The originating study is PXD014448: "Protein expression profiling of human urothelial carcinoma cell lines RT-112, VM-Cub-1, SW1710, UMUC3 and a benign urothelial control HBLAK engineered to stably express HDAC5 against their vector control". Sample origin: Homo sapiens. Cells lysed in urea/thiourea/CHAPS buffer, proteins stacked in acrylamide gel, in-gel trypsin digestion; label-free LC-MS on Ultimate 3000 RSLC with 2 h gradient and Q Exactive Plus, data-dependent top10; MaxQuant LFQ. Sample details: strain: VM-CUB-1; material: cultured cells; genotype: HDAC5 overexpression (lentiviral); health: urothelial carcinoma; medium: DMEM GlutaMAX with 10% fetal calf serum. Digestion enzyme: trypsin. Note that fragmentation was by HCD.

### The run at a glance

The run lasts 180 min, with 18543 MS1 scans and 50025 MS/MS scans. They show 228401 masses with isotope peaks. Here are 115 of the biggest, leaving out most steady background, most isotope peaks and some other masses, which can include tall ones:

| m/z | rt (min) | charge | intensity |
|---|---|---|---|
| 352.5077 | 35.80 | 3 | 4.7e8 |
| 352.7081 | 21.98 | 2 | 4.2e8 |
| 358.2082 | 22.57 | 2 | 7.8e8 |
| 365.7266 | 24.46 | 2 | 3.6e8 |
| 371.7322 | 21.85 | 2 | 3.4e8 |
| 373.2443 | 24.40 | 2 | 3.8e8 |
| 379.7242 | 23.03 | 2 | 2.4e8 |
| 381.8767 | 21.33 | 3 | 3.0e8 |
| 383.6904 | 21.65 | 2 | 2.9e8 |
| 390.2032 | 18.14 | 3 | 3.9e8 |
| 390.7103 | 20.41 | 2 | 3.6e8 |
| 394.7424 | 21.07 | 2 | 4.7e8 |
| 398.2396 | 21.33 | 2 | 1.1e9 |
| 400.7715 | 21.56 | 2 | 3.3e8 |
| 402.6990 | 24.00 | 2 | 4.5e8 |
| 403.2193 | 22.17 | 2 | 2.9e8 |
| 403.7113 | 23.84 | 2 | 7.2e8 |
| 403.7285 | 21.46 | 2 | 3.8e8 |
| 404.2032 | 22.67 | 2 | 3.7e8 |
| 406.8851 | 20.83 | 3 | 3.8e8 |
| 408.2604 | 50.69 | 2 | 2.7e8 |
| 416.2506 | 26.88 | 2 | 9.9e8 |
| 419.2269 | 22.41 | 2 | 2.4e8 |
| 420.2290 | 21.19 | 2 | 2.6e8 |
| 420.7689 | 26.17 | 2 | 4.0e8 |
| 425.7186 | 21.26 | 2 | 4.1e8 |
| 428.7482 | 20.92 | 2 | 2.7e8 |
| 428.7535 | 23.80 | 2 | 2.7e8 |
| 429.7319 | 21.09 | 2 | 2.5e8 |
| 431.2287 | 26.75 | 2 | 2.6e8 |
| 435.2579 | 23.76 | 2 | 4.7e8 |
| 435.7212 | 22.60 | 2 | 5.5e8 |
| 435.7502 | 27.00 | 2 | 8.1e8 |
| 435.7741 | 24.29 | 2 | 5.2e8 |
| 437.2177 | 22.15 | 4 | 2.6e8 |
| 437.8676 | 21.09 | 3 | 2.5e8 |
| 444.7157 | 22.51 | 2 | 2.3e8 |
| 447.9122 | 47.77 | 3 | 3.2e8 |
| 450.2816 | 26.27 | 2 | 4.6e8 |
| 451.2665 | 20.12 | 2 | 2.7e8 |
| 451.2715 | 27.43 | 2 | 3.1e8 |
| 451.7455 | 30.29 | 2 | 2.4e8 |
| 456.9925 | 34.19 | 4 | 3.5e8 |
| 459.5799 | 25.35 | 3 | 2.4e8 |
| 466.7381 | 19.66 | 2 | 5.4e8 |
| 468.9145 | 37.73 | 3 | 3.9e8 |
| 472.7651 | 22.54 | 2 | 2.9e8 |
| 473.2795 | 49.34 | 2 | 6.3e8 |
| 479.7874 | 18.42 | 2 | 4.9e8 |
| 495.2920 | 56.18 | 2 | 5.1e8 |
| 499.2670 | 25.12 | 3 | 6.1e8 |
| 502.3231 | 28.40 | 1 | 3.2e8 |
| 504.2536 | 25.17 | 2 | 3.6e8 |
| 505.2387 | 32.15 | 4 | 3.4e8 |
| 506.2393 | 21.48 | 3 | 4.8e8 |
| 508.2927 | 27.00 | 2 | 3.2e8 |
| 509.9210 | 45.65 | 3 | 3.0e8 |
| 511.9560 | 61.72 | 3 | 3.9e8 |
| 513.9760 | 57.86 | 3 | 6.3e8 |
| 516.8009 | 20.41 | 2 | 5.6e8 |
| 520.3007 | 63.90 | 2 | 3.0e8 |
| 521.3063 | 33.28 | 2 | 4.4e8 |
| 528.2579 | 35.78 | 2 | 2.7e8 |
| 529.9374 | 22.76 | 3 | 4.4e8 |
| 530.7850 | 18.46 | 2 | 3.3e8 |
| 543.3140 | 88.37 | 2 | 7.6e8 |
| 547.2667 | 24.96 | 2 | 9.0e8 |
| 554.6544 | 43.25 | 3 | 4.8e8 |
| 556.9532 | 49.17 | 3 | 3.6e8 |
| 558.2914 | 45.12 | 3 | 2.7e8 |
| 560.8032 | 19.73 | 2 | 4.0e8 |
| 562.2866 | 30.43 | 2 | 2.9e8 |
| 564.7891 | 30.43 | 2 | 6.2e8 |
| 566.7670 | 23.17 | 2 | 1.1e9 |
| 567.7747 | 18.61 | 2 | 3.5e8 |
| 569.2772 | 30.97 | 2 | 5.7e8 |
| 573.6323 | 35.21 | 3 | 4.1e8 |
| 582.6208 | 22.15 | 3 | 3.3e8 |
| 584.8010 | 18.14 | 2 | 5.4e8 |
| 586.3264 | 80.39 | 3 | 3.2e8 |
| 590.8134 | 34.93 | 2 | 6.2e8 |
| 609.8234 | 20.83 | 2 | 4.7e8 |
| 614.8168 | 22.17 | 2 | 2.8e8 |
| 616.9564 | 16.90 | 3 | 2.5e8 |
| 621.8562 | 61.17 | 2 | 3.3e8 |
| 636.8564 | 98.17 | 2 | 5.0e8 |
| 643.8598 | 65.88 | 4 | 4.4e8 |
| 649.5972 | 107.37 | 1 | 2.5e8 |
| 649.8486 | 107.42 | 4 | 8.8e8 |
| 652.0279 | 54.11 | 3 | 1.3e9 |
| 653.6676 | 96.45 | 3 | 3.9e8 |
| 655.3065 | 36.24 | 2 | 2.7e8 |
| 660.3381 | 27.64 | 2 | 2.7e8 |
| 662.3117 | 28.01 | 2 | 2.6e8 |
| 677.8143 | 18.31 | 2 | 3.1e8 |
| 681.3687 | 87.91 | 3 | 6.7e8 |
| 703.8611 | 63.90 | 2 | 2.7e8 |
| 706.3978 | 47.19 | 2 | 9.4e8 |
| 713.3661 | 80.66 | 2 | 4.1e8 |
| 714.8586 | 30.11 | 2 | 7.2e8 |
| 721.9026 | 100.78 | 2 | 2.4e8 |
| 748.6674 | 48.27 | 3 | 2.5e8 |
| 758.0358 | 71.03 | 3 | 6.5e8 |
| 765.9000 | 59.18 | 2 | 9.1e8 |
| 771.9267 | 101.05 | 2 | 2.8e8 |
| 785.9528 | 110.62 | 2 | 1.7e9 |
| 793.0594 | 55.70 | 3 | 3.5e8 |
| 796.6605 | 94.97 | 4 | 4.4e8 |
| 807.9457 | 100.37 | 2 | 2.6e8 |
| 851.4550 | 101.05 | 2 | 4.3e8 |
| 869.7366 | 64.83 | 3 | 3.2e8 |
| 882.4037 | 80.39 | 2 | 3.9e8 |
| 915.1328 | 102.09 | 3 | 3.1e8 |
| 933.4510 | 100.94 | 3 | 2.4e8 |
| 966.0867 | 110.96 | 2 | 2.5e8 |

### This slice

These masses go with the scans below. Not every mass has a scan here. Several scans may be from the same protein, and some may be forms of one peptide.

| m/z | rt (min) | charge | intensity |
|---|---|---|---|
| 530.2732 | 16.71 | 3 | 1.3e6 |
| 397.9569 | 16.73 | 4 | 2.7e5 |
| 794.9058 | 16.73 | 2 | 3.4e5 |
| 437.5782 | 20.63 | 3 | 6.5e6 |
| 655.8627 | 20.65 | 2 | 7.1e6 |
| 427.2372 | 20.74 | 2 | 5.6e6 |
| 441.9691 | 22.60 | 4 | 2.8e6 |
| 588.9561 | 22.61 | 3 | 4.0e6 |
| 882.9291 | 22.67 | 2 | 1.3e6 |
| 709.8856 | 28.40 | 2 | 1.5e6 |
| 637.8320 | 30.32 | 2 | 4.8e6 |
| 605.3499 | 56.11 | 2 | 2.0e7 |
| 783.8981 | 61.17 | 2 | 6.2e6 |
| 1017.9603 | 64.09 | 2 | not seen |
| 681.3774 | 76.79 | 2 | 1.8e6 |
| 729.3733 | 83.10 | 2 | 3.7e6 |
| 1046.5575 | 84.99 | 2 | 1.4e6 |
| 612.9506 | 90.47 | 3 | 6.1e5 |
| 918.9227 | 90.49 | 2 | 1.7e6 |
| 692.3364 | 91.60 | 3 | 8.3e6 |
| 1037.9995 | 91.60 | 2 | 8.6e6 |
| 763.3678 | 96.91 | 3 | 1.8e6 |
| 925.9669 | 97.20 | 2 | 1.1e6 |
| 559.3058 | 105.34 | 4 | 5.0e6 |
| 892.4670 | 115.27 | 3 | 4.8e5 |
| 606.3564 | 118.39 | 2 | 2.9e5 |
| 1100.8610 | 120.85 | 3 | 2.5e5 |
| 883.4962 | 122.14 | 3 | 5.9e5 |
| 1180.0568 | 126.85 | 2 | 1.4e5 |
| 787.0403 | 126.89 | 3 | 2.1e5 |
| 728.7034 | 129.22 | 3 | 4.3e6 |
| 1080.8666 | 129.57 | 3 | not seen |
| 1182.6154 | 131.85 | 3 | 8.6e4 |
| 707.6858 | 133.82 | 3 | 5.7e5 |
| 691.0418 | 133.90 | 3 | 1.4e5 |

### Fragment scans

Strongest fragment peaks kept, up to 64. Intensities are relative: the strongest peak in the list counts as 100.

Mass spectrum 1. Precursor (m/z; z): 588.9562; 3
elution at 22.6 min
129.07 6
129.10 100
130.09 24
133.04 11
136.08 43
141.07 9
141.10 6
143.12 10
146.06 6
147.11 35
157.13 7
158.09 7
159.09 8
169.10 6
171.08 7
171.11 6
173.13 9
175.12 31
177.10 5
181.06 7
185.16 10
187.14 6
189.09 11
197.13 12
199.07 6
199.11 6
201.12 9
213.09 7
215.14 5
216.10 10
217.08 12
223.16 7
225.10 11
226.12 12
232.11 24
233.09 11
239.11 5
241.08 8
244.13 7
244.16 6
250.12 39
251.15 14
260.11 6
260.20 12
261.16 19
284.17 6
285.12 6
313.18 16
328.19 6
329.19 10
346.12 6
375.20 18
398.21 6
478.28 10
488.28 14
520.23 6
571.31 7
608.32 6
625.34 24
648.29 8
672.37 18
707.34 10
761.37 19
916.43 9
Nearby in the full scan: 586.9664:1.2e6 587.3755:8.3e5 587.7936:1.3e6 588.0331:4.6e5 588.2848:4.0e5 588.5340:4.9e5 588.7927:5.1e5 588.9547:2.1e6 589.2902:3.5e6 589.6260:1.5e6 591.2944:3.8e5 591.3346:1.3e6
Peak identities:
129.10: y1-18
130.09: y1-17
136.08: Imm-Y
147.11: y1
244.13: y2-17
250.12: a2
260.11: b2-18
261.16: y2
313.18: y5^2
346.12: SEE internal
375.20: y3
478.28: IHIN internal
488.28: y4
608.32: y5-17
625.34: y5
Best match: NYKSEEEFIHINNK
Est. probability: 90%
Other candidates: -
From: Lysine--tRNA ligase (KARS1, Q15046)

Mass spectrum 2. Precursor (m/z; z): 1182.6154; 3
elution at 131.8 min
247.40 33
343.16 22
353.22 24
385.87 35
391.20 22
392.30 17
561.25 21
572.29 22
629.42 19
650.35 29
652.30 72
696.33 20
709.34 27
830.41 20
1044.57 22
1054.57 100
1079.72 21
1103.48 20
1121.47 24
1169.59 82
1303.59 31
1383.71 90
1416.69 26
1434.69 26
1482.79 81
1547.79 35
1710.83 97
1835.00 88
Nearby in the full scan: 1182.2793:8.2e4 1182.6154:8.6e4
Peak identities:
353.22: PAAI internal
561.25: b10^2
650.35: y5
652.30: b12-18^2
709.34: b13-17^2
1054.57: y9
1103.48: b10-18
1121.47: b10
1169.59: y10
1303.59: b12-18
1383.71: y12
1416.69: b13-18
1434.69: b13
1482.79: y13
1547.79: b14
1710.83: b15
1835.00: y17
Best match: HPGVTEQNEELSILYPAAIVTIDGFSLFQSLR picked at isotope +1
Est. probability: 90%
Other candidates: -
From: Rab3 GTPase-activating protein non-catalytic subunit (RAB3GAP2, Q9H2M9)

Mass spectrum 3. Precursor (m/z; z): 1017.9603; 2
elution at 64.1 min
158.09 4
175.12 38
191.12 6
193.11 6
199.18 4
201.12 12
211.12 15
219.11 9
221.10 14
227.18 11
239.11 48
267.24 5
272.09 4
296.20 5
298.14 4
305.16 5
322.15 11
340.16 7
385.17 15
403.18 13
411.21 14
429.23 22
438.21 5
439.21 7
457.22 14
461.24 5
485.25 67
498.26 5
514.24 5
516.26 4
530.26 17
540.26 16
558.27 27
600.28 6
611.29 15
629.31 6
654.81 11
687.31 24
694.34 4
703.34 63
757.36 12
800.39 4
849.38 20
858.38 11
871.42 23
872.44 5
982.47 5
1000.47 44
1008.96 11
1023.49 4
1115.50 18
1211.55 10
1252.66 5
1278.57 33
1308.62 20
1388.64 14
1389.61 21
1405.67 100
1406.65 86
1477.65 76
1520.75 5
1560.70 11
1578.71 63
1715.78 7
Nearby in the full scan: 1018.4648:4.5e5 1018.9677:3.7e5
Peak identities:
158.09: y1-17
175.12: y1
191.12: a2
201.12: IS internal
211.12: TH-28 internal
219.11: b2
221.10: TH-18 internal
239.11: TH internal
305.16: y2-17
322.15: THT-18 internal
340.16: THT internal
438.21: HTAQ internal
439.21: b4-18
457.22: b4
485.25: y3
540.26: b5-18
558.27: b5
600.28: y4
611.29: b6-18
629.31: b6
687.31: y5
757.36: b7
800.39: y6
849.38: y14-18^2
858.38: y14^2
871.42: y7
982.47: y8-18
1000.47: y8
1008.96: parent-18^2
1115.50: y9
1278.57: y10
1389.61: y11-17
1477.65: y12
1560.70: y13-18
1578.71: y13
1715.78: y14
Best match: AFTHTAQYDEAISDYFR
Est. probability: 99%
Other candidates: -
From: Bifunctional purine biosynthesis protein ATIC (ATIC, P31939)

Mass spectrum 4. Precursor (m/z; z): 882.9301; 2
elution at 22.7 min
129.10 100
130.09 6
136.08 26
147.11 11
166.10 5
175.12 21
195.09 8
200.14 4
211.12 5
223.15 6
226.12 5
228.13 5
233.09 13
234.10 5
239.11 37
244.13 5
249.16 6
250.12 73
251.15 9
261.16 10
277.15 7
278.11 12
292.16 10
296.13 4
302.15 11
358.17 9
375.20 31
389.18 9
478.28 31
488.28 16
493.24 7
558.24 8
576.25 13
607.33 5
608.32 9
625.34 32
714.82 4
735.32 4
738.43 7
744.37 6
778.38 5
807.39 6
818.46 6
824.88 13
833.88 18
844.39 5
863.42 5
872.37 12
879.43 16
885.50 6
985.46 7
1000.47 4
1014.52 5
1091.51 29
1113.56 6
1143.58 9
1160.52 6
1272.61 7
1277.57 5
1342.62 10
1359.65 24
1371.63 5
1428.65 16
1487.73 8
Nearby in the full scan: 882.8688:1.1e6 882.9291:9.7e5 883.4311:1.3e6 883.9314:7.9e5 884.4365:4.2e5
The same neutral mass as scan 1, at another charge and at about the same time. Recurring here: that scan's y1, y2, y3, y4 and y5.
Peak identities:
129.10: y1-18
130.09: y1-17
136.08: Imm-Y
147.11: y1
200.14: IN-28 internal
223.15: IH-28 internal
228.13: IN internal
244.13: y2-17
250.12: a2
251.15: IH internal
261.16: y2
278.11: b2
292.16: YK internal
358.17: y3-17
375.20: y3
389.18: b3-17
478.28: IHIN internal
488.28: y4
493.24: b4
608.32: y5-17
625.34: y5
738.43: y6
744.37: y12^2
885.50: y7
1014.52: y8
1143.58: y9
1272.61: y10
1277.57: b10
1342.62: y11-17
1359.65: y11
1487.73: y12
Best match: NYKSEEEFIHINNK
Est. probability: 99%
Other candidates: -
From: Lysine--tRNA ligase (KARS1, Q15046)

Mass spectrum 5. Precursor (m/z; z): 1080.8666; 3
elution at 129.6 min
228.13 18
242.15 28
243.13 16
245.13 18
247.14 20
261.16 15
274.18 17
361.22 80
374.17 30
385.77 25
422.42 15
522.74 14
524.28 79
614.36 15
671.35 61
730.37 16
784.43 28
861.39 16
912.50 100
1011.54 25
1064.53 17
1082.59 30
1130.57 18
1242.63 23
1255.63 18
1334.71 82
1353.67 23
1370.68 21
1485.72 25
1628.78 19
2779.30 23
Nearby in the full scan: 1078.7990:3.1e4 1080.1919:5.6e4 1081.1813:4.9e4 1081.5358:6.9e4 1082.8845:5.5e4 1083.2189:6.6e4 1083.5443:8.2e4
Peak identities:
228.13: VQ internal
242.15: QL internal
243.13: EL internal
245.13: b2
261.16: LF internal
274.18: y2
361.22: y3
374.17: b3
524.28: y4
671.35: y5
784.43: y6
1082.59: y9
1242.63: y10
1370.68: y11
1485.72: y12
Best match: LMELAYQTLLEATTSSDQC[Carbamidomethyl]AVQLFYSVR picked at isotope +3
Est. probability: 65%
Other candidates: LMELAYQ[Deamidated]TLLEATTSSDQC[Carbamidomethyl]AVQLFYSVR picked at isotope +2 (prob. 25%)
A deamidated peptide is hard to tell from a heavier isotope of the unmodified one.
From: Centromere/kinetochore protein zw10 homolog (ZW10, O43264)

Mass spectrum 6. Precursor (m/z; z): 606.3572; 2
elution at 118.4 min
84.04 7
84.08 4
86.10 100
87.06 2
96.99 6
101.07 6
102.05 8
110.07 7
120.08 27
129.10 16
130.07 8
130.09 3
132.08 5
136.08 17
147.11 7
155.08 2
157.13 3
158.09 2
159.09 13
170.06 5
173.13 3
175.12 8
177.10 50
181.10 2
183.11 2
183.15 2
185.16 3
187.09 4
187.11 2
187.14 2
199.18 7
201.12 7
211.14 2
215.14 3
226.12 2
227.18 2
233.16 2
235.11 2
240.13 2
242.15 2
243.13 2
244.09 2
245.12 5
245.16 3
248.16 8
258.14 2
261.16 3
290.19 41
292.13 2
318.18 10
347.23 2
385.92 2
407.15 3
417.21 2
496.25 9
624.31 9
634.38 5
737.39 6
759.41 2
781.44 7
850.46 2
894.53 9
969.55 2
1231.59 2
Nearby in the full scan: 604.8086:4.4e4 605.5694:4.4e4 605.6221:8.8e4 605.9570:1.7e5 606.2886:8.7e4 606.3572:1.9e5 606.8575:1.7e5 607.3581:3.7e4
Peak identities:
84.08: Imm-K-17
86.10: Imm-L/I
87.06: Imm-N
110.07: Imm-H
120.08: Imm-F
129.10: y1-18
130.09: y1-17
147.11: y1
233.16: FL-28 internal
261.16: FL internal
290.19: a3
318.18: b3
781.44: y6
894.53: y7
Best match: VAFLRLNHNK
Est. probability: 90%
Other candidates: -
From: Keratocan (KERA, O60938)
Likely co-fragmented peptide: YQDWGWEILQSFSR [z=3] - y1 175.12, b2 292.13, b3 407.15, y4 496.25, y5 624.31, y6 737.39

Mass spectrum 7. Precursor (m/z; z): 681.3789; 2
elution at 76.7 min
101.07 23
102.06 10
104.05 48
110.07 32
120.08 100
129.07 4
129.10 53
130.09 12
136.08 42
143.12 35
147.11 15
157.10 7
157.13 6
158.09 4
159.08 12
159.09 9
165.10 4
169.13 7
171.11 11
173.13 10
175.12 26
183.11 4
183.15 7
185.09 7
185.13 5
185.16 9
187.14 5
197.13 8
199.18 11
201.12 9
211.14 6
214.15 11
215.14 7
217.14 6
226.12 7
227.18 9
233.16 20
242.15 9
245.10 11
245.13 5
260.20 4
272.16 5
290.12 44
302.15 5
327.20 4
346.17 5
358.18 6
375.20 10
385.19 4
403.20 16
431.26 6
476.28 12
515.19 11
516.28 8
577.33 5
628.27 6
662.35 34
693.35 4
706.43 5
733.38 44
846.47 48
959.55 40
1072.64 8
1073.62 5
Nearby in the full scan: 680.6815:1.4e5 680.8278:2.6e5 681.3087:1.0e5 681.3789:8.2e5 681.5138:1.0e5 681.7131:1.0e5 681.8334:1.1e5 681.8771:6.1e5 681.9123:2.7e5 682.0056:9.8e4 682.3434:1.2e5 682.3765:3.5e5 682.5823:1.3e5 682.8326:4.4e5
Peak identities:
102.06: Imm-E
104.05: Imm-M
158.09: y1-17
159.08: b2
175.12: y1
242.15: LAG internal
290.12: b3
302.15: GMI internal
346.17: y3-17
375.20: a4
385.19: b4-18
403.20: b4
476.28: y4
516.28: b5
662.35: y6
733.38: y7
846.47: y8
959.55: y9
1072.64: y10
Best match: TGMILLAGEITSR
Est. probability: 99%
Other candidates: -
From: S-adenosylmethionine synthase isoform type-2 (MAT2A, P31153)

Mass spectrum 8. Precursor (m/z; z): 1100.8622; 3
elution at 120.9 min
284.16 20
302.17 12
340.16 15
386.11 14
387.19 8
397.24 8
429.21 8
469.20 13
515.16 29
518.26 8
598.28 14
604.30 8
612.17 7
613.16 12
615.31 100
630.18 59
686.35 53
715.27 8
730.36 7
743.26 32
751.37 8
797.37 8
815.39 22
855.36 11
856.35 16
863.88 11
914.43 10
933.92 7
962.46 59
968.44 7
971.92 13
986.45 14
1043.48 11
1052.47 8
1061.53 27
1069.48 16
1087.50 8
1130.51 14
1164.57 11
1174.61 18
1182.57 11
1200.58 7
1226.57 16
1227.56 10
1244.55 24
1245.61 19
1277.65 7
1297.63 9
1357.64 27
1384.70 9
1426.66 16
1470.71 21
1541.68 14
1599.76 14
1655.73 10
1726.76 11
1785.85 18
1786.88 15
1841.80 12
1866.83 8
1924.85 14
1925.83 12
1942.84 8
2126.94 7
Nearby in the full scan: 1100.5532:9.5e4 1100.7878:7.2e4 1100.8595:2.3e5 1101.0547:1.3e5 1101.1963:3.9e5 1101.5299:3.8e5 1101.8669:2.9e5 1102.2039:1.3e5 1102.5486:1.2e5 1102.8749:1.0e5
Peak identities:
340.16: PNQ internal
386.11: b4
387.19: y3-17
469.20: PNQE internal
515.16: b5
518.26: y4
598.28: y5-17
612.17: b6-18
613.16: b6-17
615.31: y5
630.18: b6
686.35: y6
715.27: a7
743.26: b7
797.37: y7-18
815.39: y7
856.35: b8
863.88: b16^2
962.46: y8
971.92: b18^2
1052.47: b10-18
1061.53: y9
1174.61: y10
1226.57: b11
1297.63: b12
1384.70: y25-18^2
1426.66: b13
1541.68: b14
1655.73: b15
1726.76: b16
1841.80: b17
1924.85: b18-18
1925.83: b18-17
1942.84: b18
2126.94: b20
Best match: C[Carbamidomethyl]AGN[Ammonia-loss]EDIITLRAEDNADTLALVFEAPNQEK
Est. probability: 70%
Other candidates: something else (prob. 30%)
From: Proliferating cell nuclear antigen (PCNA, P12004), if the peptide is right

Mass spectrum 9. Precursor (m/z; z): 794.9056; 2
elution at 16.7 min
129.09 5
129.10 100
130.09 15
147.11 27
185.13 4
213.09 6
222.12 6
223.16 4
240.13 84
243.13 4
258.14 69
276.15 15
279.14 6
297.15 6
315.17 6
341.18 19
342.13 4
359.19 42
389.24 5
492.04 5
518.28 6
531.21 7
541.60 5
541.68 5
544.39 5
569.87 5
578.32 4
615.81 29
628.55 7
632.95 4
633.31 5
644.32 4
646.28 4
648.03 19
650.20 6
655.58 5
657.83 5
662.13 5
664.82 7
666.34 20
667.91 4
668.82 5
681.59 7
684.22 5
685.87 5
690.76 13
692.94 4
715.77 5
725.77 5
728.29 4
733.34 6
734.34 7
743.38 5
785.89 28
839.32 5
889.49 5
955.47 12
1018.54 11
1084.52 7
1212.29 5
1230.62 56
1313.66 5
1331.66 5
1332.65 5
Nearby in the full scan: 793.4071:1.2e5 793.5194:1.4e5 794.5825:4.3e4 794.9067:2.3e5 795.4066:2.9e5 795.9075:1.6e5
Peak identities:
129.10: y1-18
130.09: y1-17
147.11: y1
240.13: b2-17
258.14: y2-18
276.15: y2
389.24: y3
518.28: y4
633.31: y5
657.83: y11-18^2
785.89: parent-18^2
1313.66: b11
1332.65: y11
Best match: KQQEETLVDEIEK
Est. probability: 99%
Other candidates: -
From: Structural maintenance of chromosomes protein 1B (SMC1B, Q8NDV3)

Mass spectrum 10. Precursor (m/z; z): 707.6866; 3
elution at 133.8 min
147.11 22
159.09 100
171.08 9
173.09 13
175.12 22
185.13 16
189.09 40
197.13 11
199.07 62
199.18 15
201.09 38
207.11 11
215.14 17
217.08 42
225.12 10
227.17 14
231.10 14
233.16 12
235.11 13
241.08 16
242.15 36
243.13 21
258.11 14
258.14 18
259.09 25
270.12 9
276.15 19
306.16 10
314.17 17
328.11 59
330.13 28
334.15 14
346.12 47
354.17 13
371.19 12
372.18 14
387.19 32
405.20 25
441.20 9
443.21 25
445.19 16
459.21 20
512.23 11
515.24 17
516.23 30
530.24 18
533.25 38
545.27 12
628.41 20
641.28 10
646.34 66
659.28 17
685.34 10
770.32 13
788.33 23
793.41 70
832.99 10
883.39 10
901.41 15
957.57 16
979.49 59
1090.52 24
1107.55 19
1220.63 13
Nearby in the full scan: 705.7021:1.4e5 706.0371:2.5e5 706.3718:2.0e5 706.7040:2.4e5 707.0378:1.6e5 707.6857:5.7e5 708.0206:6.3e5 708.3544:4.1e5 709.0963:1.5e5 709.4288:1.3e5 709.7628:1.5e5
Peak identities:
147.11: y1
159.09: Imm-W
173.09: AE-28 internal
185.13: LA internal
189.09: a2
199.07: b2-18
199.18: LL-28 internal
201.09: AE internal
215.14: EL-28 internal
217.08: b2
225.12: EL-18 internal
227.17: LL internal
231.10: TE internal
241.08: EE-18 internal
242.15: LQ internal
243.13: EL internal
258.11: QE internal
258.14: y2-18
259.09: EE internal
276.15: y2
306.16: WF-28 internal
314.17: ELA internal
328.11: b3-18
330.13: AEE internal
334.15: WF internal
346.12: b3
354.17: EEL-18 internal
371.19: LQE internal
372.18: EEL internal
387.19: y3-18
405.20: y3
441.20: b4-18
443.21: ELAE internal
459.21: b4
515.24: y4-18
516.23: y4-17
530.24: b5
533.25: y4
545.27: y8-18^2
641.28: b6-18
646.34: y5
659.28: b6
770.32: b7-18
788.33: b7
793.41: y6
901.41: b8
979.49: y7
1090.52: y8-17
1107.55: y8
1220.63: y9
Best match: DTELAEELLQWFLQEEK
Est. probability: 99%
Other candidates: -
From: Clathrin heavy chain 1 (CLTC, Q00610)

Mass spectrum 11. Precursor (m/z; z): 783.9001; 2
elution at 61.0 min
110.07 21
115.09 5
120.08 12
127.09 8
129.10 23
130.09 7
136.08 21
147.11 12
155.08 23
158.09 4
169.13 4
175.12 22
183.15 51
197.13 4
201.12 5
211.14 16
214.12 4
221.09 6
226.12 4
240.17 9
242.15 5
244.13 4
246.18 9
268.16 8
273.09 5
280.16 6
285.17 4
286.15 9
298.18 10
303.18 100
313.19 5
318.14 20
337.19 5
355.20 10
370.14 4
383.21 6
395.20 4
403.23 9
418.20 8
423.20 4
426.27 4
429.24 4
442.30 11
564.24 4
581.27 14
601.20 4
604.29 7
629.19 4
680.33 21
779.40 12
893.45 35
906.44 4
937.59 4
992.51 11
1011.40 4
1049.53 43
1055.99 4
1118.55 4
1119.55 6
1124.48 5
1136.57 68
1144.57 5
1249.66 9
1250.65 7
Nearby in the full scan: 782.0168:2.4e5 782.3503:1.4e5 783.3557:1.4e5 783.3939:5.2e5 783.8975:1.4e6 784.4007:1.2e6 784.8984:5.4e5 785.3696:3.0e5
Peak identities:
127.09: GP-28 internal
136.08: Imm-Y
155.08: GP internal
158.09: y1-17
175.12: y1
183.15: PL-28 internal
201.12: LS internal
211.14: PL internal
214.12: VN internal
221.09: b2
226.12: SGV-18 internal
244.13: SGV internal
268.16: GPL internal
280.16: PLS-18 internal
285.17: y2-18
286.15: y2-17
298.18: PLS internal
303.18: y2
313.19: VNV internal
318.14: b3
355.20: GPLS internal
418.20: y3
564.24: y4-17
581.27: y4
680.33: y5
779.40: y6
893.45: y7
992.51: y8
1049.53: y9
1118.55: y10-18
1119.55: y10-17
1136.57: y10
1249.66: y11
Best match: YGPLSGVNVVYDQR
Est. probability: 99%
Other candidates: -
From: Transformer-2 protein homolog alpha (TRA2A, Q13595)

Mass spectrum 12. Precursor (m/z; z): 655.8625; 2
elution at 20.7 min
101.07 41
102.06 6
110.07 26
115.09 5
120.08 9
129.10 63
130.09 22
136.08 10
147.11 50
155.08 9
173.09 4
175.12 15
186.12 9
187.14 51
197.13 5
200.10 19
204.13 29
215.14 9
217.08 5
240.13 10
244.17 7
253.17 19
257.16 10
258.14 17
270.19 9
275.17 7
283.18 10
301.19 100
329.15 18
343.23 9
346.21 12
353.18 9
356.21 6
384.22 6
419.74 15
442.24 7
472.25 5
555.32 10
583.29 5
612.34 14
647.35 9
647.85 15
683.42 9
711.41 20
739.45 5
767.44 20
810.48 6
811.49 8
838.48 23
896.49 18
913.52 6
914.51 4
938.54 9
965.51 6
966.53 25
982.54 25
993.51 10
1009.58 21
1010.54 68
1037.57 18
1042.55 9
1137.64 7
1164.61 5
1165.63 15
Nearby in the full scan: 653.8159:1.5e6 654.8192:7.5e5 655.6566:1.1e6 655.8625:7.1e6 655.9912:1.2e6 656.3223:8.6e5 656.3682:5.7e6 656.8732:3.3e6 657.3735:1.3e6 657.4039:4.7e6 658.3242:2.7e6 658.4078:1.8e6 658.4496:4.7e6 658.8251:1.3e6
Peak identities:
101.07: Imm-Q
129.10: y1-18
130.09: y1-17
147.11: y1
186.12: y2-18
204.13: y2
283.18: y3-18
301.19: y3
329.15: b3
356.21: b7^2
442.24: b4
472.25: y5
555.32: b5
612.34: b6
647.35: parent-17^2
647.85: parent-17^2 isotope
683.42: a7
711.41: b7
896.49: b9
982.54: a10
993.51: b10-17
1010.54: b10
1164.61: b12
Best match: RGDIIGVQGNPGK
Est. probability: 99%
Other candidates: -
From: Lysine--tRNA ligase (KARS1, Q15046)

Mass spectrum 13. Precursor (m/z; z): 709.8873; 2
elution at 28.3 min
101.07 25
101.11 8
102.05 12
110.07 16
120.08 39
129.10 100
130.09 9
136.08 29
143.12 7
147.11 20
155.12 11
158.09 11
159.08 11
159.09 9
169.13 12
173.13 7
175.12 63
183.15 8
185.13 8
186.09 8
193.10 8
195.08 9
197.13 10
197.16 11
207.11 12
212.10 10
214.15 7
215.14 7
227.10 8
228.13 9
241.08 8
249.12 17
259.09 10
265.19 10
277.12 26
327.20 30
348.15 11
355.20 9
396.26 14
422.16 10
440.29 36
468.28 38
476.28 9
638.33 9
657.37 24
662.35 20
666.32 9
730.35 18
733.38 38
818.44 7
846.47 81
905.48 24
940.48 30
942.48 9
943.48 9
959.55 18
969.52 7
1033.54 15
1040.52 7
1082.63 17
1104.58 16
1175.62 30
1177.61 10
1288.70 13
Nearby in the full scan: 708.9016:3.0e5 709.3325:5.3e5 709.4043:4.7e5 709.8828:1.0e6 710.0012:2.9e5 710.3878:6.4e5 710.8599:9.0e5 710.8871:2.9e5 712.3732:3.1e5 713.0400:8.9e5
Peak identities:
102.05: Imm-E
158.09: y1-17
159.08: b1
175.12: y1
476.28: y4
662.35: y6
733.38: y7
846.47: y8
943.48: b9
959.55: y9
Best match: [Carbamidomethyl]-TGMILLAGEITSR
Est. probability: 45%
Other candidates: TGM[Carbamidomethyl]ILLAGEITSR (prob. 10%); something else (prob. 45%)
Localization is not certain.
From: S-adenosylmethionine synthase isoform type-2 (MAT2A, P31153), if the peptide is right

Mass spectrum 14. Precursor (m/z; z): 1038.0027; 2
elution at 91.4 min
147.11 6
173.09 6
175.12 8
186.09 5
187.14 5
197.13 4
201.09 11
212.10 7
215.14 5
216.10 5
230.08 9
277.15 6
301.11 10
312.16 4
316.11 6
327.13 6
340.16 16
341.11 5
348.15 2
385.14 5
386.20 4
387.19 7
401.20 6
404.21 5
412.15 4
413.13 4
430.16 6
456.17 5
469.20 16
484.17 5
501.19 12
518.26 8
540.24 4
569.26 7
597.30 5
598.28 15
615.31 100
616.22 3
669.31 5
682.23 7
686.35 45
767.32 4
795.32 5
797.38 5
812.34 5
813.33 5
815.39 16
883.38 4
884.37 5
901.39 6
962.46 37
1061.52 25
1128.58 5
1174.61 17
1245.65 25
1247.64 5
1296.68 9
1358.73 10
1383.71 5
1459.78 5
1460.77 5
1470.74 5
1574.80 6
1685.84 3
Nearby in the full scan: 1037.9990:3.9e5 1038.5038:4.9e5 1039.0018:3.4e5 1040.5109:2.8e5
Peak identities:
147.11: y1
173.09: a2
186.09: NA internal
187.14: TL-28 internal
197.13: TL-18 internal
201.09: b2
212.10: PN internal
215.14: TL internal
230.08: DN internal
301.11: DNA internal
316.11: b3
340.16: PNQ internal
348.15: FEA internal
386.20: y3-18
387.19: y3-17
401.20: ADTL internal
404.21: y3
412.15: b4-18
413.13: b4-17
430.16: b4
469.20: PNQE internal
484.17: b5-17
501.19: b5
518.26: y4
597.30: y5-18
598.28: y5-17
615.31: y5
616.22: b6
669.31: y6-17
686.35: y6
797.38: y7-18
812.34: b8-18
813.33: b8-17
815.39: y7
883.38: b9-18
884.37: b9-17
901.39: b9
962.46: y8
1061.52: y9
1174.61: y10
1245.65: y11
1358.73: y12
1459.78: y13
1460.77: y13 isotope
1574.80: y14
Best match: AEDNADTLALVFEAPNQEK
Est. probability: 99%
Other candidates: -
From: Proliferating cell nuclear antigen (PCNA, P12004)

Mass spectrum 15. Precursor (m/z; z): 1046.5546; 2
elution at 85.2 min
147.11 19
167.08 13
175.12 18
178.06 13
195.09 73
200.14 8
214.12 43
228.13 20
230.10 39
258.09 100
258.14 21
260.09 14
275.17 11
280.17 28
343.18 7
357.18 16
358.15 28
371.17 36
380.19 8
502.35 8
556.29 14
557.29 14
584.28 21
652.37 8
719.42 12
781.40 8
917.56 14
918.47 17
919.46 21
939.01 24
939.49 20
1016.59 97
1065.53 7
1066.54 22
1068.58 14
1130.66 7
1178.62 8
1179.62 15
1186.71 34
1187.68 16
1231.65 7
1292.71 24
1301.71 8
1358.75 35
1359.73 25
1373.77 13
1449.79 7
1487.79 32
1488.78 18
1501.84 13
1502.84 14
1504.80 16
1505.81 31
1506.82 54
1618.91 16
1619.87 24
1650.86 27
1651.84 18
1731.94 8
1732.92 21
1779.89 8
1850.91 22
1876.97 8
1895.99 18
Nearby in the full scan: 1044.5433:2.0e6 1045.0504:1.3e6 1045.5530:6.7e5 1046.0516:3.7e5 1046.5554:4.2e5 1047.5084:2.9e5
Peak identities:
175.12: y1
228.13: VAG internal
719.42: y7
1016.59: y10
1186.71: y12
1301.71: y13
1358.75: y14
1487.79: y15
1650.86: y16
1779.89: y17
1850.91: y18
Best match: IKAEYEGDGIPTVFVAVAGR
Est. probability: 99%
Other candidates: -
From: Bifunctional phosphoribosylaminoimidazole carboxylase/phosphoribosylaminoimidazole succinocarboxamide synthetase (PAICS, P22234)

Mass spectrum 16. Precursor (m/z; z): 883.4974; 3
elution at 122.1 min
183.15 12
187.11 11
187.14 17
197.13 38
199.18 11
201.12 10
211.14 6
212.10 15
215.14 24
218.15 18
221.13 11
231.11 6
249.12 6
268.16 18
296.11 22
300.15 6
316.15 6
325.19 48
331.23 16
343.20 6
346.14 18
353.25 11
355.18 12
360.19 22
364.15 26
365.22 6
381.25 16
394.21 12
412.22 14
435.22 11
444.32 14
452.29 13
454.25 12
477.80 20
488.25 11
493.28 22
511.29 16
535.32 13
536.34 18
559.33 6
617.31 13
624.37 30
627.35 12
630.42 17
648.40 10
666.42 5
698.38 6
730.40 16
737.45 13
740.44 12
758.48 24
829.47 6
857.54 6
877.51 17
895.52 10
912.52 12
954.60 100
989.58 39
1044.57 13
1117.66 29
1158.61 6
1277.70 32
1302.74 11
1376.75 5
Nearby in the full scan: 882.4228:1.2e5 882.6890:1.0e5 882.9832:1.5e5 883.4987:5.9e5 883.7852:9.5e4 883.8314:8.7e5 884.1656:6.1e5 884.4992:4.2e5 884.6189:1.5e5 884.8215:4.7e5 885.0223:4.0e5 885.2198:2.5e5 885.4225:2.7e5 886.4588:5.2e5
Peak identities:
183.15: PL-28 internal
187.11: SV internal
187.14: a2
197.13: b2-18
201.12: y2-17
211.14: PL internal
215.14: b2
218.15: y2
268.16: PLG internal
325.19: PVQ internal
331.23: y3
343.20: GLAT internal
360.19: b3-18
381.25: PLGL internal
412.22: PVQS internal
444.32: y4
452.29: PLGLA internal
477.80: y9^2
488.25: YPVQ internal
511.29: PVQSV internal
559.33: y10^2
624.37: PVQSVI internal
627.35: b6-18
630.42: y6
730.40: y13-18^2
758.48: y7
829.47: b8
857.54: y8
912.52: b9-18
954.60: y9
1117.66: y10
1277.70: y11
1376.75: y12
Best match: ITYPLGLATLGATVC[Carbamidomethyl]YPVQSVIIAK
Est. probability: 99%
Other candidates: -
From: MICOS complex subunit MIC27 (APOOL, Q6UXV4)

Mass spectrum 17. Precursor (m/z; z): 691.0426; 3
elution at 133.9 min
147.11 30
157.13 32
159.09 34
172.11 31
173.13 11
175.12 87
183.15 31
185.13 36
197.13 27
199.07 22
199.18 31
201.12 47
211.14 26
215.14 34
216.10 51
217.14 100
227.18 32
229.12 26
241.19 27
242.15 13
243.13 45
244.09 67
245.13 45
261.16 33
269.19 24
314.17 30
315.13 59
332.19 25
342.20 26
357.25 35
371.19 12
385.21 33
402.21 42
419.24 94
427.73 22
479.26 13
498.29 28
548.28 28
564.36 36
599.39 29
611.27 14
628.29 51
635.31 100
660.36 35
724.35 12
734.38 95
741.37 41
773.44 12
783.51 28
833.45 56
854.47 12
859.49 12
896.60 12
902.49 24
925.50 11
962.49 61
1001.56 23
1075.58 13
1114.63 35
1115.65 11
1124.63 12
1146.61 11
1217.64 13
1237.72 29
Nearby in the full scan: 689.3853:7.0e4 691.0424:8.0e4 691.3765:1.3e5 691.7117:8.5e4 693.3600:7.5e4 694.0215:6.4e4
Peak identities:
157.13: AI-28 internal
175.12: y1
185.13: AI internal
199.18: IL-28 internal
201.12: EV-28 internal
215.14: IE-28 internal
216.10: a2
227.18: IL internal
229.12: EV internal
243.13: IE internal
244.09: b2
314.17: EAI internal
315.13: b3
342.20: LEV internal
385.21: AIEA internal
402.21: y3-17
419.24: y3
548.28: y4
628.29: b6
635.31: y5
734.38: y6
741.37: b7
833.45: y7
854.47: b8
925.50: b9
962.49: y8
1075.58: y9
1146.61: y10
1217.64: y11
Best match: [Carbamidomethyl]-GEAIEAILAALEVVSEPFR
Est. probability: 65%
Other candidates: GE[Carbamidomethyl]AIEAILAALEVVSEPFR (prob. 10%); something else (prob. 25%)
Localization is not certain.
From: 26S proteasome non-ATPase regulatory subunit 2 (PSMD2, Q13200), if the peptide is right

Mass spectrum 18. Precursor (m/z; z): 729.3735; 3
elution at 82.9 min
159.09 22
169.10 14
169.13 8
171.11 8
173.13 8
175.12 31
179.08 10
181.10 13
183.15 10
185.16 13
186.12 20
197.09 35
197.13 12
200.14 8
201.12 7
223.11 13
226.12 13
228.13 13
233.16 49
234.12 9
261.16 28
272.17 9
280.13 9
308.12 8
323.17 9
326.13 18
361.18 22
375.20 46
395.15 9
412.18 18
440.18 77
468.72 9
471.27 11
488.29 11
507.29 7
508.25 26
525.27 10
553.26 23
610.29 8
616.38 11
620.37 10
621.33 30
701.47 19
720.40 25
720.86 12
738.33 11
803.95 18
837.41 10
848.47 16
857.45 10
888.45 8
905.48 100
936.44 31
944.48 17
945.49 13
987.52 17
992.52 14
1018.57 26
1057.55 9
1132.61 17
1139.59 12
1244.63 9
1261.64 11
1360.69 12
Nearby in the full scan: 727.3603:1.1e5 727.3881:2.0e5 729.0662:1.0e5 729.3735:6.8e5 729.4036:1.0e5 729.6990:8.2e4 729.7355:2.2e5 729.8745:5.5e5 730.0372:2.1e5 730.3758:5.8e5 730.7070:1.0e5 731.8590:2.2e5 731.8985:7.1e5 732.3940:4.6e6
Peak identities: no assignments
Best match: no reliable match

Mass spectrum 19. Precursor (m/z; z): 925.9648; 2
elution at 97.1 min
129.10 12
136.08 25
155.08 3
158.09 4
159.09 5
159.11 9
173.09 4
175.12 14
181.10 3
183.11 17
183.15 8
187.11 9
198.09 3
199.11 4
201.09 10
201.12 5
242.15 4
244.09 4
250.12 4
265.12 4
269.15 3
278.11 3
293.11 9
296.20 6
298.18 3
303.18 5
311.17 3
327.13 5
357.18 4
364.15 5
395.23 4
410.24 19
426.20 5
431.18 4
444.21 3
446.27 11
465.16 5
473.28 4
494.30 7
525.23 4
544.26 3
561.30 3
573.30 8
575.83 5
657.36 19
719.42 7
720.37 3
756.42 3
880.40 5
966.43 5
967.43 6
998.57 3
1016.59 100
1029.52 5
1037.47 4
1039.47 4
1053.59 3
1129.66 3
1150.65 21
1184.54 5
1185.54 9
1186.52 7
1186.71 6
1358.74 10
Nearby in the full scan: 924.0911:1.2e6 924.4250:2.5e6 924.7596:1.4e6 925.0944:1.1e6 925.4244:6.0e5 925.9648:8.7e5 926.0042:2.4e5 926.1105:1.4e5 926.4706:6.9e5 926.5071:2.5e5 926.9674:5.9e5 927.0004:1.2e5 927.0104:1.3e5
Relative to scan 15, the neutral mass is about 241.18 Da lighter. The peaks in common include scan 15's y1, y7, y10 and y14.
Peak identities:
136.08: Imm-Y
158.09: y1-17
173.09: a2
175.12: y1
201.09: b2
242.15: AVA internal
298.18: PTV internal
303.18: y3
364.15: b3
465.16: YEGD internal
473.28: y5
719.42: y7
998.57: y10-18
1016.59: y10
1129.66: y11
1358.74: y14
Best match: AEYEGDGIPTVFVAVAGR
Est. probability: 99%
Other candidates: -
From: Bifunctional phosphoribosylaminoimidazole carboxylase/phosphoribosylaminoimidazole succinocarboxamide synthetase (PAICS, P22234)

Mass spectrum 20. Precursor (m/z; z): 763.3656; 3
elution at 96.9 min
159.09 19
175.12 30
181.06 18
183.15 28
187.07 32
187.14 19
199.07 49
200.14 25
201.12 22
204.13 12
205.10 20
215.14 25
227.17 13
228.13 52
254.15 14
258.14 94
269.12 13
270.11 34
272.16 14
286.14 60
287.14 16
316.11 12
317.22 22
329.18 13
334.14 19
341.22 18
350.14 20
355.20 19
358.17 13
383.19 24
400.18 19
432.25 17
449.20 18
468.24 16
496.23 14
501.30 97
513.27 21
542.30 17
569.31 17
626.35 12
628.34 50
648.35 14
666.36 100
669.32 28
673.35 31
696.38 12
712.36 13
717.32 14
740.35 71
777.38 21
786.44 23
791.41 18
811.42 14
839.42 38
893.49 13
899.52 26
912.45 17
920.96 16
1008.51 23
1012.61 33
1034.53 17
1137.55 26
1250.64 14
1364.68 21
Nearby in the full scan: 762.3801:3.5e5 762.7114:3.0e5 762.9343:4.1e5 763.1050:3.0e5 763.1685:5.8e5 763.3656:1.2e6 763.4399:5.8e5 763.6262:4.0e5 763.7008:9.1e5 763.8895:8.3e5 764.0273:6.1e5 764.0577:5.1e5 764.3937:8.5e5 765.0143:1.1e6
Peak identities:
175.12: y1
258.14: a2
286.14: b2
449.20: b3
628.34: y6
717.32: b6-18
777.38: y15^2
791.41: y7
Best match: [Carbamidomethyl]-DLYANTVLSGGTTM[Oxidation]YPGIADR
Est. probability: 35%
Other candidates: something else (prob. 65%)
From: Actin, cytoplasmic 2 (ACTG1, P63261) (or a close relative), if the peptide is right

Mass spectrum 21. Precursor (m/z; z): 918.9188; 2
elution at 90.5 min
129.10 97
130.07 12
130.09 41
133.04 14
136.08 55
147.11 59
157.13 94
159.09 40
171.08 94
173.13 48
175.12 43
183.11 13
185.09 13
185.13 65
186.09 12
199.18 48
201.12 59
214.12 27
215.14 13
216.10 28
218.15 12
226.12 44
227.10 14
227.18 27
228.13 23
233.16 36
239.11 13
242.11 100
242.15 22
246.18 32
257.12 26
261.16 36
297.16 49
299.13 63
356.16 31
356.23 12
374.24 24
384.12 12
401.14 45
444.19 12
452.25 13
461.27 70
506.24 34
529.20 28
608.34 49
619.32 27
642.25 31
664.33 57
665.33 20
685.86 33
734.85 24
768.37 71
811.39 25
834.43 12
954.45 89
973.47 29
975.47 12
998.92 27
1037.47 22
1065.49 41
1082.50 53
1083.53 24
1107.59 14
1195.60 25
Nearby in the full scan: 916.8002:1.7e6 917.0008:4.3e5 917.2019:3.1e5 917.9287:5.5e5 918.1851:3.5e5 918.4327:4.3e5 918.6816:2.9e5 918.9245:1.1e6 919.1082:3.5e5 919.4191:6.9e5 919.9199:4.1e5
Peak identities:
129.10: y1-18
130.09: y1-17
133.04: Imm-C(cam)
147.11: y1
159.09: Imm-W
171.08: b2
186.09: GAG internal
214.12: a3
216.10: SQ internal
228.13: QV internal
242.11: b3
242.15: IQ internal
246.18: y2
299.13: b4
356.16: b5
356.23: y3-18
374.24: y3
461.27: y4
608.34: y5
642.25: b8
768.37: y6
954.45: y7
1065.49: y8-17
1082.50: y8
1195.60: y9
Best match: [Acetyl]-AGAGGGNDIQWC[Carbamidomethyl]FSQVK
Est. probability: 99%
Other candidates: -
From: Serine/threonine-protein phosphatase 2A 55 kDa regulatory subunit B alpha isoform (PPP2R2A, P63151)

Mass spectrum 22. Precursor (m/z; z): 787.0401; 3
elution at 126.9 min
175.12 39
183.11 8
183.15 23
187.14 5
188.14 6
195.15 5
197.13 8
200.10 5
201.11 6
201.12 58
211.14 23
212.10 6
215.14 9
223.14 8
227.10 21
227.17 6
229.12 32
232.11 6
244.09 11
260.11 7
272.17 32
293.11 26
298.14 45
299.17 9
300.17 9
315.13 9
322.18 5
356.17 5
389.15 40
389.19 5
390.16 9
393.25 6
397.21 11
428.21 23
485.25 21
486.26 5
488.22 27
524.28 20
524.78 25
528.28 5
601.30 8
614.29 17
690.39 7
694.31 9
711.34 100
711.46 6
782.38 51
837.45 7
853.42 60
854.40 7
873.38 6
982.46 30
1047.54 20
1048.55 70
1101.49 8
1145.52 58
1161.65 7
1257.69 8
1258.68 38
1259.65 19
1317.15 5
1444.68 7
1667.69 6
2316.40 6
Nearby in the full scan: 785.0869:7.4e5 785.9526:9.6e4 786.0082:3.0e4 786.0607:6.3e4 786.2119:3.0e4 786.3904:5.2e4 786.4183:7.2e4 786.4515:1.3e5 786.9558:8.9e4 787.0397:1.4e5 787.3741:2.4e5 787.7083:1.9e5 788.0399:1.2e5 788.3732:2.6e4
Peak identities:
175.12: y1
200.10: AQ internal
201.12: a2
227.10: PE internal
229.12: b2
232.11: C[Carbamidomethyl]V-28 internal
260.11: C[Carbamidomethyl]V internal
272.17: WL-28 internal
293.11: YE internal
298.14: APE internal
300.17: WL internal
315.13: DAQ internal
322.18: y2
356.17: y5^2
389.15: b3
428.21: IDAQ internal
485.25: y3
488.22: b4
601.30: b5
614.29: y4
694.31: y5-17
711.34: y5
782.38: y6
853.42: y7
982.46: y8
1101.49: b9
1145.52: y9
1444.68: y11
Best match: DLC[Carbamidomethyl]VIDAQWLYEAAPEYFR
Est. probability: 99%
Other candidates: -
From: ATP-dependent RNA helicase DHX33 (DHX33, Q9H6R0)

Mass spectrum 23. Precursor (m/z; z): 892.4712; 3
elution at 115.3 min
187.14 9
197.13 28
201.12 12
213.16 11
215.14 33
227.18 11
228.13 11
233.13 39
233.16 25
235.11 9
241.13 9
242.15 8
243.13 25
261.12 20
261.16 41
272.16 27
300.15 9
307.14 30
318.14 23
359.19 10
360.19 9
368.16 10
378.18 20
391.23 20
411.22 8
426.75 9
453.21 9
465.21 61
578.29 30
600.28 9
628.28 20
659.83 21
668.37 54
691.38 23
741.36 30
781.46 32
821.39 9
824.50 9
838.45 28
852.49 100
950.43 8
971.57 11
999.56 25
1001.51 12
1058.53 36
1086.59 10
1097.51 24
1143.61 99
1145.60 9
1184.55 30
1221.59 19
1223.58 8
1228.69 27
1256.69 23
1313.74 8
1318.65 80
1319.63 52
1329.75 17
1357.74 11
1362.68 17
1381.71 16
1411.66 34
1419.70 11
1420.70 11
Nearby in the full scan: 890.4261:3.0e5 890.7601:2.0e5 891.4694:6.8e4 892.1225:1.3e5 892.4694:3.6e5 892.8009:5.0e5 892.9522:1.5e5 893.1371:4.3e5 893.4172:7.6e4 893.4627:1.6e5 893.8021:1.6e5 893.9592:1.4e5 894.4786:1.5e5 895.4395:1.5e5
Peak identities:
187.14: IT-28 internal
197.13: PV internal
201.12: IS internal
215.14: IT internal
227.18: LI internal
233.13: PY-28 internal
233.16: FL-28 internal
235.11: FS internal
241.13: b2-17
261.12: PY internal
261.16: FL internal
272.16: GIT internal
300.15: DLA internal
307.14: y2
318.14: PYG internal
359.19: SGIT internal
368.16: GYF internal
378.18: y3
391.23: b7^2
411.22: PVVD internal
426.75: b8^2
465.21: y4
578.29: y5
628.28: PYGYF internal
659.83: y11^2
668.37: b6
691.38: y6
741.36: PYGYFL internal
781.46: b7
838.45: y7
852.49: b8
971.57: a9
999.56: b9
1001.51: y8
1058.53: y9
1086.59: b10
1143.61: b11
1221.59: y10
1228.69: a12
1256.69: b12
1318.65: y11
1329.75: a13
1357.74: b13
1419.70: y12
1420.70: y12 isotope
Best match: TRPVVDLAFSGITPYGYFLISAC[Carbamidomethyl]K
Est. probability: 99%
Other candidates: -
From: Serine-threonine kinase receptor-associated protein (STRAP, Q9Y3F4)

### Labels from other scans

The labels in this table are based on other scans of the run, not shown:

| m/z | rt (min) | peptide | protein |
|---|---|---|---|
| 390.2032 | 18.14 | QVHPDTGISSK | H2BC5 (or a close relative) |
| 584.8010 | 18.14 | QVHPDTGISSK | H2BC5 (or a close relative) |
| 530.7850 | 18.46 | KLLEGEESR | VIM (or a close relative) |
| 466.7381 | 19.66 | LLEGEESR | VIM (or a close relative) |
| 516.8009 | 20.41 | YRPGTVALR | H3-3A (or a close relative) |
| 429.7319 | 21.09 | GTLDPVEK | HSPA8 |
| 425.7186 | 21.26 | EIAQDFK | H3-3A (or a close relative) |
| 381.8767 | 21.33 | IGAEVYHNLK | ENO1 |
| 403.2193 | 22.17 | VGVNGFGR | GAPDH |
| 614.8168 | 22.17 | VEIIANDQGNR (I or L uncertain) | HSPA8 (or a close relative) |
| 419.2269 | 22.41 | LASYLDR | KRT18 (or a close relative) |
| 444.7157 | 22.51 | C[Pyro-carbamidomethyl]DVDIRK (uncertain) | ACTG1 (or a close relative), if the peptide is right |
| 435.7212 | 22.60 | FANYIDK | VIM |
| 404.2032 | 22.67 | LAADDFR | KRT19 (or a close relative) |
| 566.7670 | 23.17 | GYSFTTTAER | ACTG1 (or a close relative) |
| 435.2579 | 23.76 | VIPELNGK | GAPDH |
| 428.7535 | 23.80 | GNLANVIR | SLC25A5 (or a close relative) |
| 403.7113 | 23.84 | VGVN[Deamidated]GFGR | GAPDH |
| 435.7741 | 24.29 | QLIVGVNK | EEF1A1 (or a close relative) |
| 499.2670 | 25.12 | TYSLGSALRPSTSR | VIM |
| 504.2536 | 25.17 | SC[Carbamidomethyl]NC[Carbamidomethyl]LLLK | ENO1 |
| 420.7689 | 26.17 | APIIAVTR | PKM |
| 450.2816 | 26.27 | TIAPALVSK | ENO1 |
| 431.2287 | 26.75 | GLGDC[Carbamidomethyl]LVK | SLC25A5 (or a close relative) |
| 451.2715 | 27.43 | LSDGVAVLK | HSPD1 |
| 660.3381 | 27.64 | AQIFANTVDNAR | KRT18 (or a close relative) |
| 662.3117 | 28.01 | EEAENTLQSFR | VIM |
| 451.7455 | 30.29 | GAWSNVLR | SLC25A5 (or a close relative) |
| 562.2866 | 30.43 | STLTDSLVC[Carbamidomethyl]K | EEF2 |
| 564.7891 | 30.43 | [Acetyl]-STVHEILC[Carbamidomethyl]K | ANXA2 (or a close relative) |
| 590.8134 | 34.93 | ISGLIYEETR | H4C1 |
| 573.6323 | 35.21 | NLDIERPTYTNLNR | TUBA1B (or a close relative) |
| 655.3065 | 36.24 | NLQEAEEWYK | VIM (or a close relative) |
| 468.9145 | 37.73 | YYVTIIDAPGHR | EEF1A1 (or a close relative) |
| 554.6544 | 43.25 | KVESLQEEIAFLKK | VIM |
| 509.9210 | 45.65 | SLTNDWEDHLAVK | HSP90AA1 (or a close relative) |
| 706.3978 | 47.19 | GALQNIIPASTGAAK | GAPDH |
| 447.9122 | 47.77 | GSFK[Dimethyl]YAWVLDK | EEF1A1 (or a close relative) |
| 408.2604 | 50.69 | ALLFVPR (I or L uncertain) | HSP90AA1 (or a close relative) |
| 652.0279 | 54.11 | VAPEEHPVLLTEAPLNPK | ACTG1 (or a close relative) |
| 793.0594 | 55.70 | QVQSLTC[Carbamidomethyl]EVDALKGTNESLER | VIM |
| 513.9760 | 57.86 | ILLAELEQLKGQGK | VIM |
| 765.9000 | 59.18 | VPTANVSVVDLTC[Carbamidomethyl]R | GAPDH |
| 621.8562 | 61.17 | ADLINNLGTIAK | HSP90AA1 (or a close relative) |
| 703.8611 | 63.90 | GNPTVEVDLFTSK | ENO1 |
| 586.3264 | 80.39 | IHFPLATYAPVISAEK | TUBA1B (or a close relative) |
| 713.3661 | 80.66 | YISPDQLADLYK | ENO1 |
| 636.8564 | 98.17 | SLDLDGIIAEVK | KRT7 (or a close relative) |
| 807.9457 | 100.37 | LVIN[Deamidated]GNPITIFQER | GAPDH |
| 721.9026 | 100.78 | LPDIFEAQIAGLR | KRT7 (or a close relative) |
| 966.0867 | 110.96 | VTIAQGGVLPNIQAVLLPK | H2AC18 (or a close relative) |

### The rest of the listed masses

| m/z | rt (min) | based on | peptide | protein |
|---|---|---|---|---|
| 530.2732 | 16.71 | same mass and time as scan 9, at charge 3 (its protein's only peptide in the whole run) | KQQEETLVDEIEK | SMC1B (rests on one peptide) |
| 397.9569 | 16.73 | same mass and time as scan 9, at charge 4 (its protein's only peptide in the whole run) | KQQEETLVDEIEK | SMC1B (rests on one peptide) |
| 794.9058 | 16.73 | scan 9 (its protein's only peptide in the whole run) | KQQEETLVDEIEK | SMC1B (rests on one peptide) |
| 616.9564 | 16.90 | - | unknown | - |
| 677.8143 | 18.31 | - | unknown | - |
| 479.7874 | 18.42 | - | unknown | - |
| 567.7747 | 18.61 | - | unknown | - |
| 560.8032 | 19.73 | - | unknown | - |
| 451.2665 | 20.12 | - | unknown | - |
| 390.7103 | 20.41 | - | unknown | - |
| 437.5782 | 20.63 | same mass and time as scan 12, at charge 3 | RGDIIGVQGNPGK | KARS1 |
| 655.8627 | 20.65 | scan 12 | RGDIIGVQGNPGK | KARS1 |
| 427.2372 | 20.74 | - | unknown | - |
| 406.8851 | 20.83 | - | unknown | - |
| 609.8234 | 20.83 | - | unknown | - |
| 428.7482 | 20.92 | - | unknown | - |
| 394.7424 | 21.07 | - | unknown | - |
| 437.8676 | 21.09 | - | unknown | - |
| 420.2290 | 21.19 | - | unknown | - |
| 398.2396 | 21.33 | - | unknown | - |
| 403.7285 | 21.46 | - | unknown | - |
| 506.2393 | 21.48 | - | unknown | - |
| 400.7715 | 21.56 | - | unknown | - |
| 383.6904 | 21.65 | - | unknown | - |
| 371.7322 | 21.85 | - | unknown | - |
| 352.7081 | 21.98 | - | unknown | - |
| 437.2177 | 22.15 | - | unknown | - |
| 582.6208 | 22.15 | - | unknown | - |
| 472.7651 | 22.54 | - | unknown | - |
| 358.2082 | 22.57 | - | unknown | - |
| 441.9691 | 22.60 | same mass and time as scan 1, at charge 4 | NYKSEEEFIHINNK | KARS1 |
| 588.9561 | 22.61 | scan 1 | NYKSEEEFIHINNK | KARS1 |
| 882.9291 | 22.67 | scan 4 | NYKSEEEFIHINNK | KARS1 |
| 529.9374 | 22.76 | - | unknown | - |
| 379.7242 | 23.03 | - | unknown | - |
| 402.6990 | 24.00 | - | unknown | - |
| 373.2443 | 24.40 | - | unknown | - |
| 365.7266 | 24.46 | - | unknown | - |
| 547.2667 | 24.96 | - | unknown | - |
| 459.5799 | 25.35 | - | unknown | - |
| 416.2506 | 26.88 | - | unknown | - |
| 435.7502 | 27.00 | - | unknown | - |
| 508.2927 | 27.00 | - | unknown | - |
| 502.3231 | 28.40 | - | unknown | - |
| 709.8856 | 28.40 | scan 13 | [Carbamidomethyl]-TGMILLAGEITSR (only a guess) | MAT2A, if the peptide is right |
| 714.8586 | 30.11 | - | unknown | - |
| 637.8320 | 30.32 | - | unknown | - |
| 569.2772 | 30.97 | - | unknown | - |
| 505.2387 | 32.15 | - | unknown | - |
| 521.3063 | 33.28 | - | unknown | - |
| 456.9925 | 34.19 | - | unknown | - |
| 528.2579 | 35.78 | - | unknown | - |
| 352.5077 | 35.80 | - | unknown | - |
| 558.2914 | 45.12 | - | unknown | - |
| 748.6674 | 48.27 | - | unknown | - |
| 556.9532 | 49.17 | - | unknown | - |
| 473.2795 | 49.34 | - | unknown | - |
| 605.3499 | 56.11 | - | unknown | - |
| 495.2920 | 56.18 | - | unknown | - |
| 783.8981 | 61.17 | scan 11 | YGPLSGVNVVYDQR | TRA2A |
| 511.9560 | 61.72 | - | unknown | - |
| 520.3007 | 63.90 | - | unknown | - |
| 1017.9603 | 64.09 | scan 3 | AFTHTAQYDEAISDYFR | ATIC |
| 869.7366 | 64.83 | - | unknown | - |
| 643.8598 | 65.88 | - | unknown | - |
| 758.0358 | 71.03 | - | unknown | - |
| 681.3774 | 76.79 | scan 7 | TGMILLAGEITSR | MAT2A |
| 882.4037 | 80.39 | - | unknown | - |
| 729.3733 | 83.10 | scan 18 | unknown | - |
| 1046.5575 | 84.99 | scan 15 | IKAEYEGDGIPTVFVAVAGR | PAICS |
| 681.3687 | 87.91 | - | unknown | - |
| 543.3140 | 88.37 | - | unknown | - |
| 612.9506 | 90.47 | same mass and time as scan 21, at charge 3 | [Acetyl]-AGAGGGNDIQWC[Carbamidomethyl]FSQVK | PPP2R2A |
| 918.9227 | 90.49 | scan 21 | [Acetyl]-AGAGGGNDIQWC[Carbamidomethyl]FSQVK | PPP2R2A |
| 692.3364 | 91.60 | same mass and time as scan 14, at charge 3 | AEDNADTLALVFEAPNQEK | PCNA |
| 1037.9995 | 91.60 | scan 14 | AEDNADTLALVFEAPNQEK | PCNA |
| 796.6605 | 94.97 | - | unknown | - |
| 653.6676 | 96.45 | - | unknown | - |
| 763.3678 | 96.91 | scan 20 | [Carbamidomethyl]-DLYANTVLSGGTTM[Oxidation]YPGIADR (only a guess) | ACTG1 (or a close relative), if the peptide is right |
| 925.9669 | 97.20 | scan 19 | AEYEGDGIPTVFVAVAGR | PAICS |
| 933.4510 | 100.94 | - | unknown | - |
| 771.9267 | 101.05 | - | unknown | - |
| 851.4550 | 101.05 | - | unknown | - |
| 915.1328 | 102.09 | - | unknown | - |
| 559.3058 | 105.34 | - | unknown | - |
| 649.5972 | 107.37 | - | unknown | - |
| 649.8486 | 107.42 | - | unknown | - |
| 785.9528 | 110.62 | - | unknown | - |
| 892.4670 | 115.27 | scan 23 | TRPVVDLAFSGITPYGYFLISAC[Carbamidomethyl]K | STRAP |
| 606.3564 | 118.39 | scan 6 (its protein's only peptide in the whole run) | VAFLRLNHNK | KERA (rests on one peptide) |
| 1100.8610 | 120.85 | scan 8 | C[Carbamidomethyl]AGN[Ammonia-loss]EDIITLRAEDNADTLALVFEAPNQEK (uncertain) | PCNA, if the peptide is right |
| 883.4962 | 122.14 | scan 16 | ITYPLGLATLGATVC[Carbamidomethyl]YPVQSVIIAK | APOOL |
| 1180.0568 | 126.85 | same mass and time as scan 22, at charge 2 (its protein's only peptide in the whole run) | DLC[Carbamidomethyl]VIDAQWLYEAAPEYFR | DHX33 (rests on one peptide) |
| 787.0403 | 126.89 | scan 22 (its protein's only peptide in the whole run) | DLC[Carbamidomethyl]VIDAQWLYEAAPEYFR | DHX33 (rests on one peptide) |
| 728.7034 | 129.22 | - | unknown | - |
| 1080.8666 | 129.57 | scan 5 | LMELAYQTLLEATTSSDQC[Carbamidomethyl]AVQLFYSVR picked at isotope +3 (uncertain) | ZW10 |
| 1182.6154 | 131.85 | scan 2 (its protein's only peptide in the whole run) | HPGVTEQNEELSILYPAAIVTIDGFSLFQSLR picked at isotope +1 | RAB3GAP2 (rests on one peptide) |
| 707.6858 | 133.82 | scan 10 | DTELAEELLQWFLQEEK | CLTC |
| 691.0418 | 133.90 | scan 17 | [Carbamidomethyl]-GEAIEAILAALEVVSEPFR (uncertain) | PSMD2, if the peptide is right |

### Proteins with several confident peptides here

- Scans 1, 4 and 12: 2 peptides of Lysine--tRNA ligase (KARS1, Q15046). These scans cover residues 162-175 and 178-190 of its 597 residues.
- Scans 15 and 19: 2 peptides of Bifunctional phosphoribosylaminoimidazole carboxylase/phosphoribosylaminoimidazole succinocarboxamide synthetase (PAICS, P22234). These scans cover residues 312-331 of its 425 residues.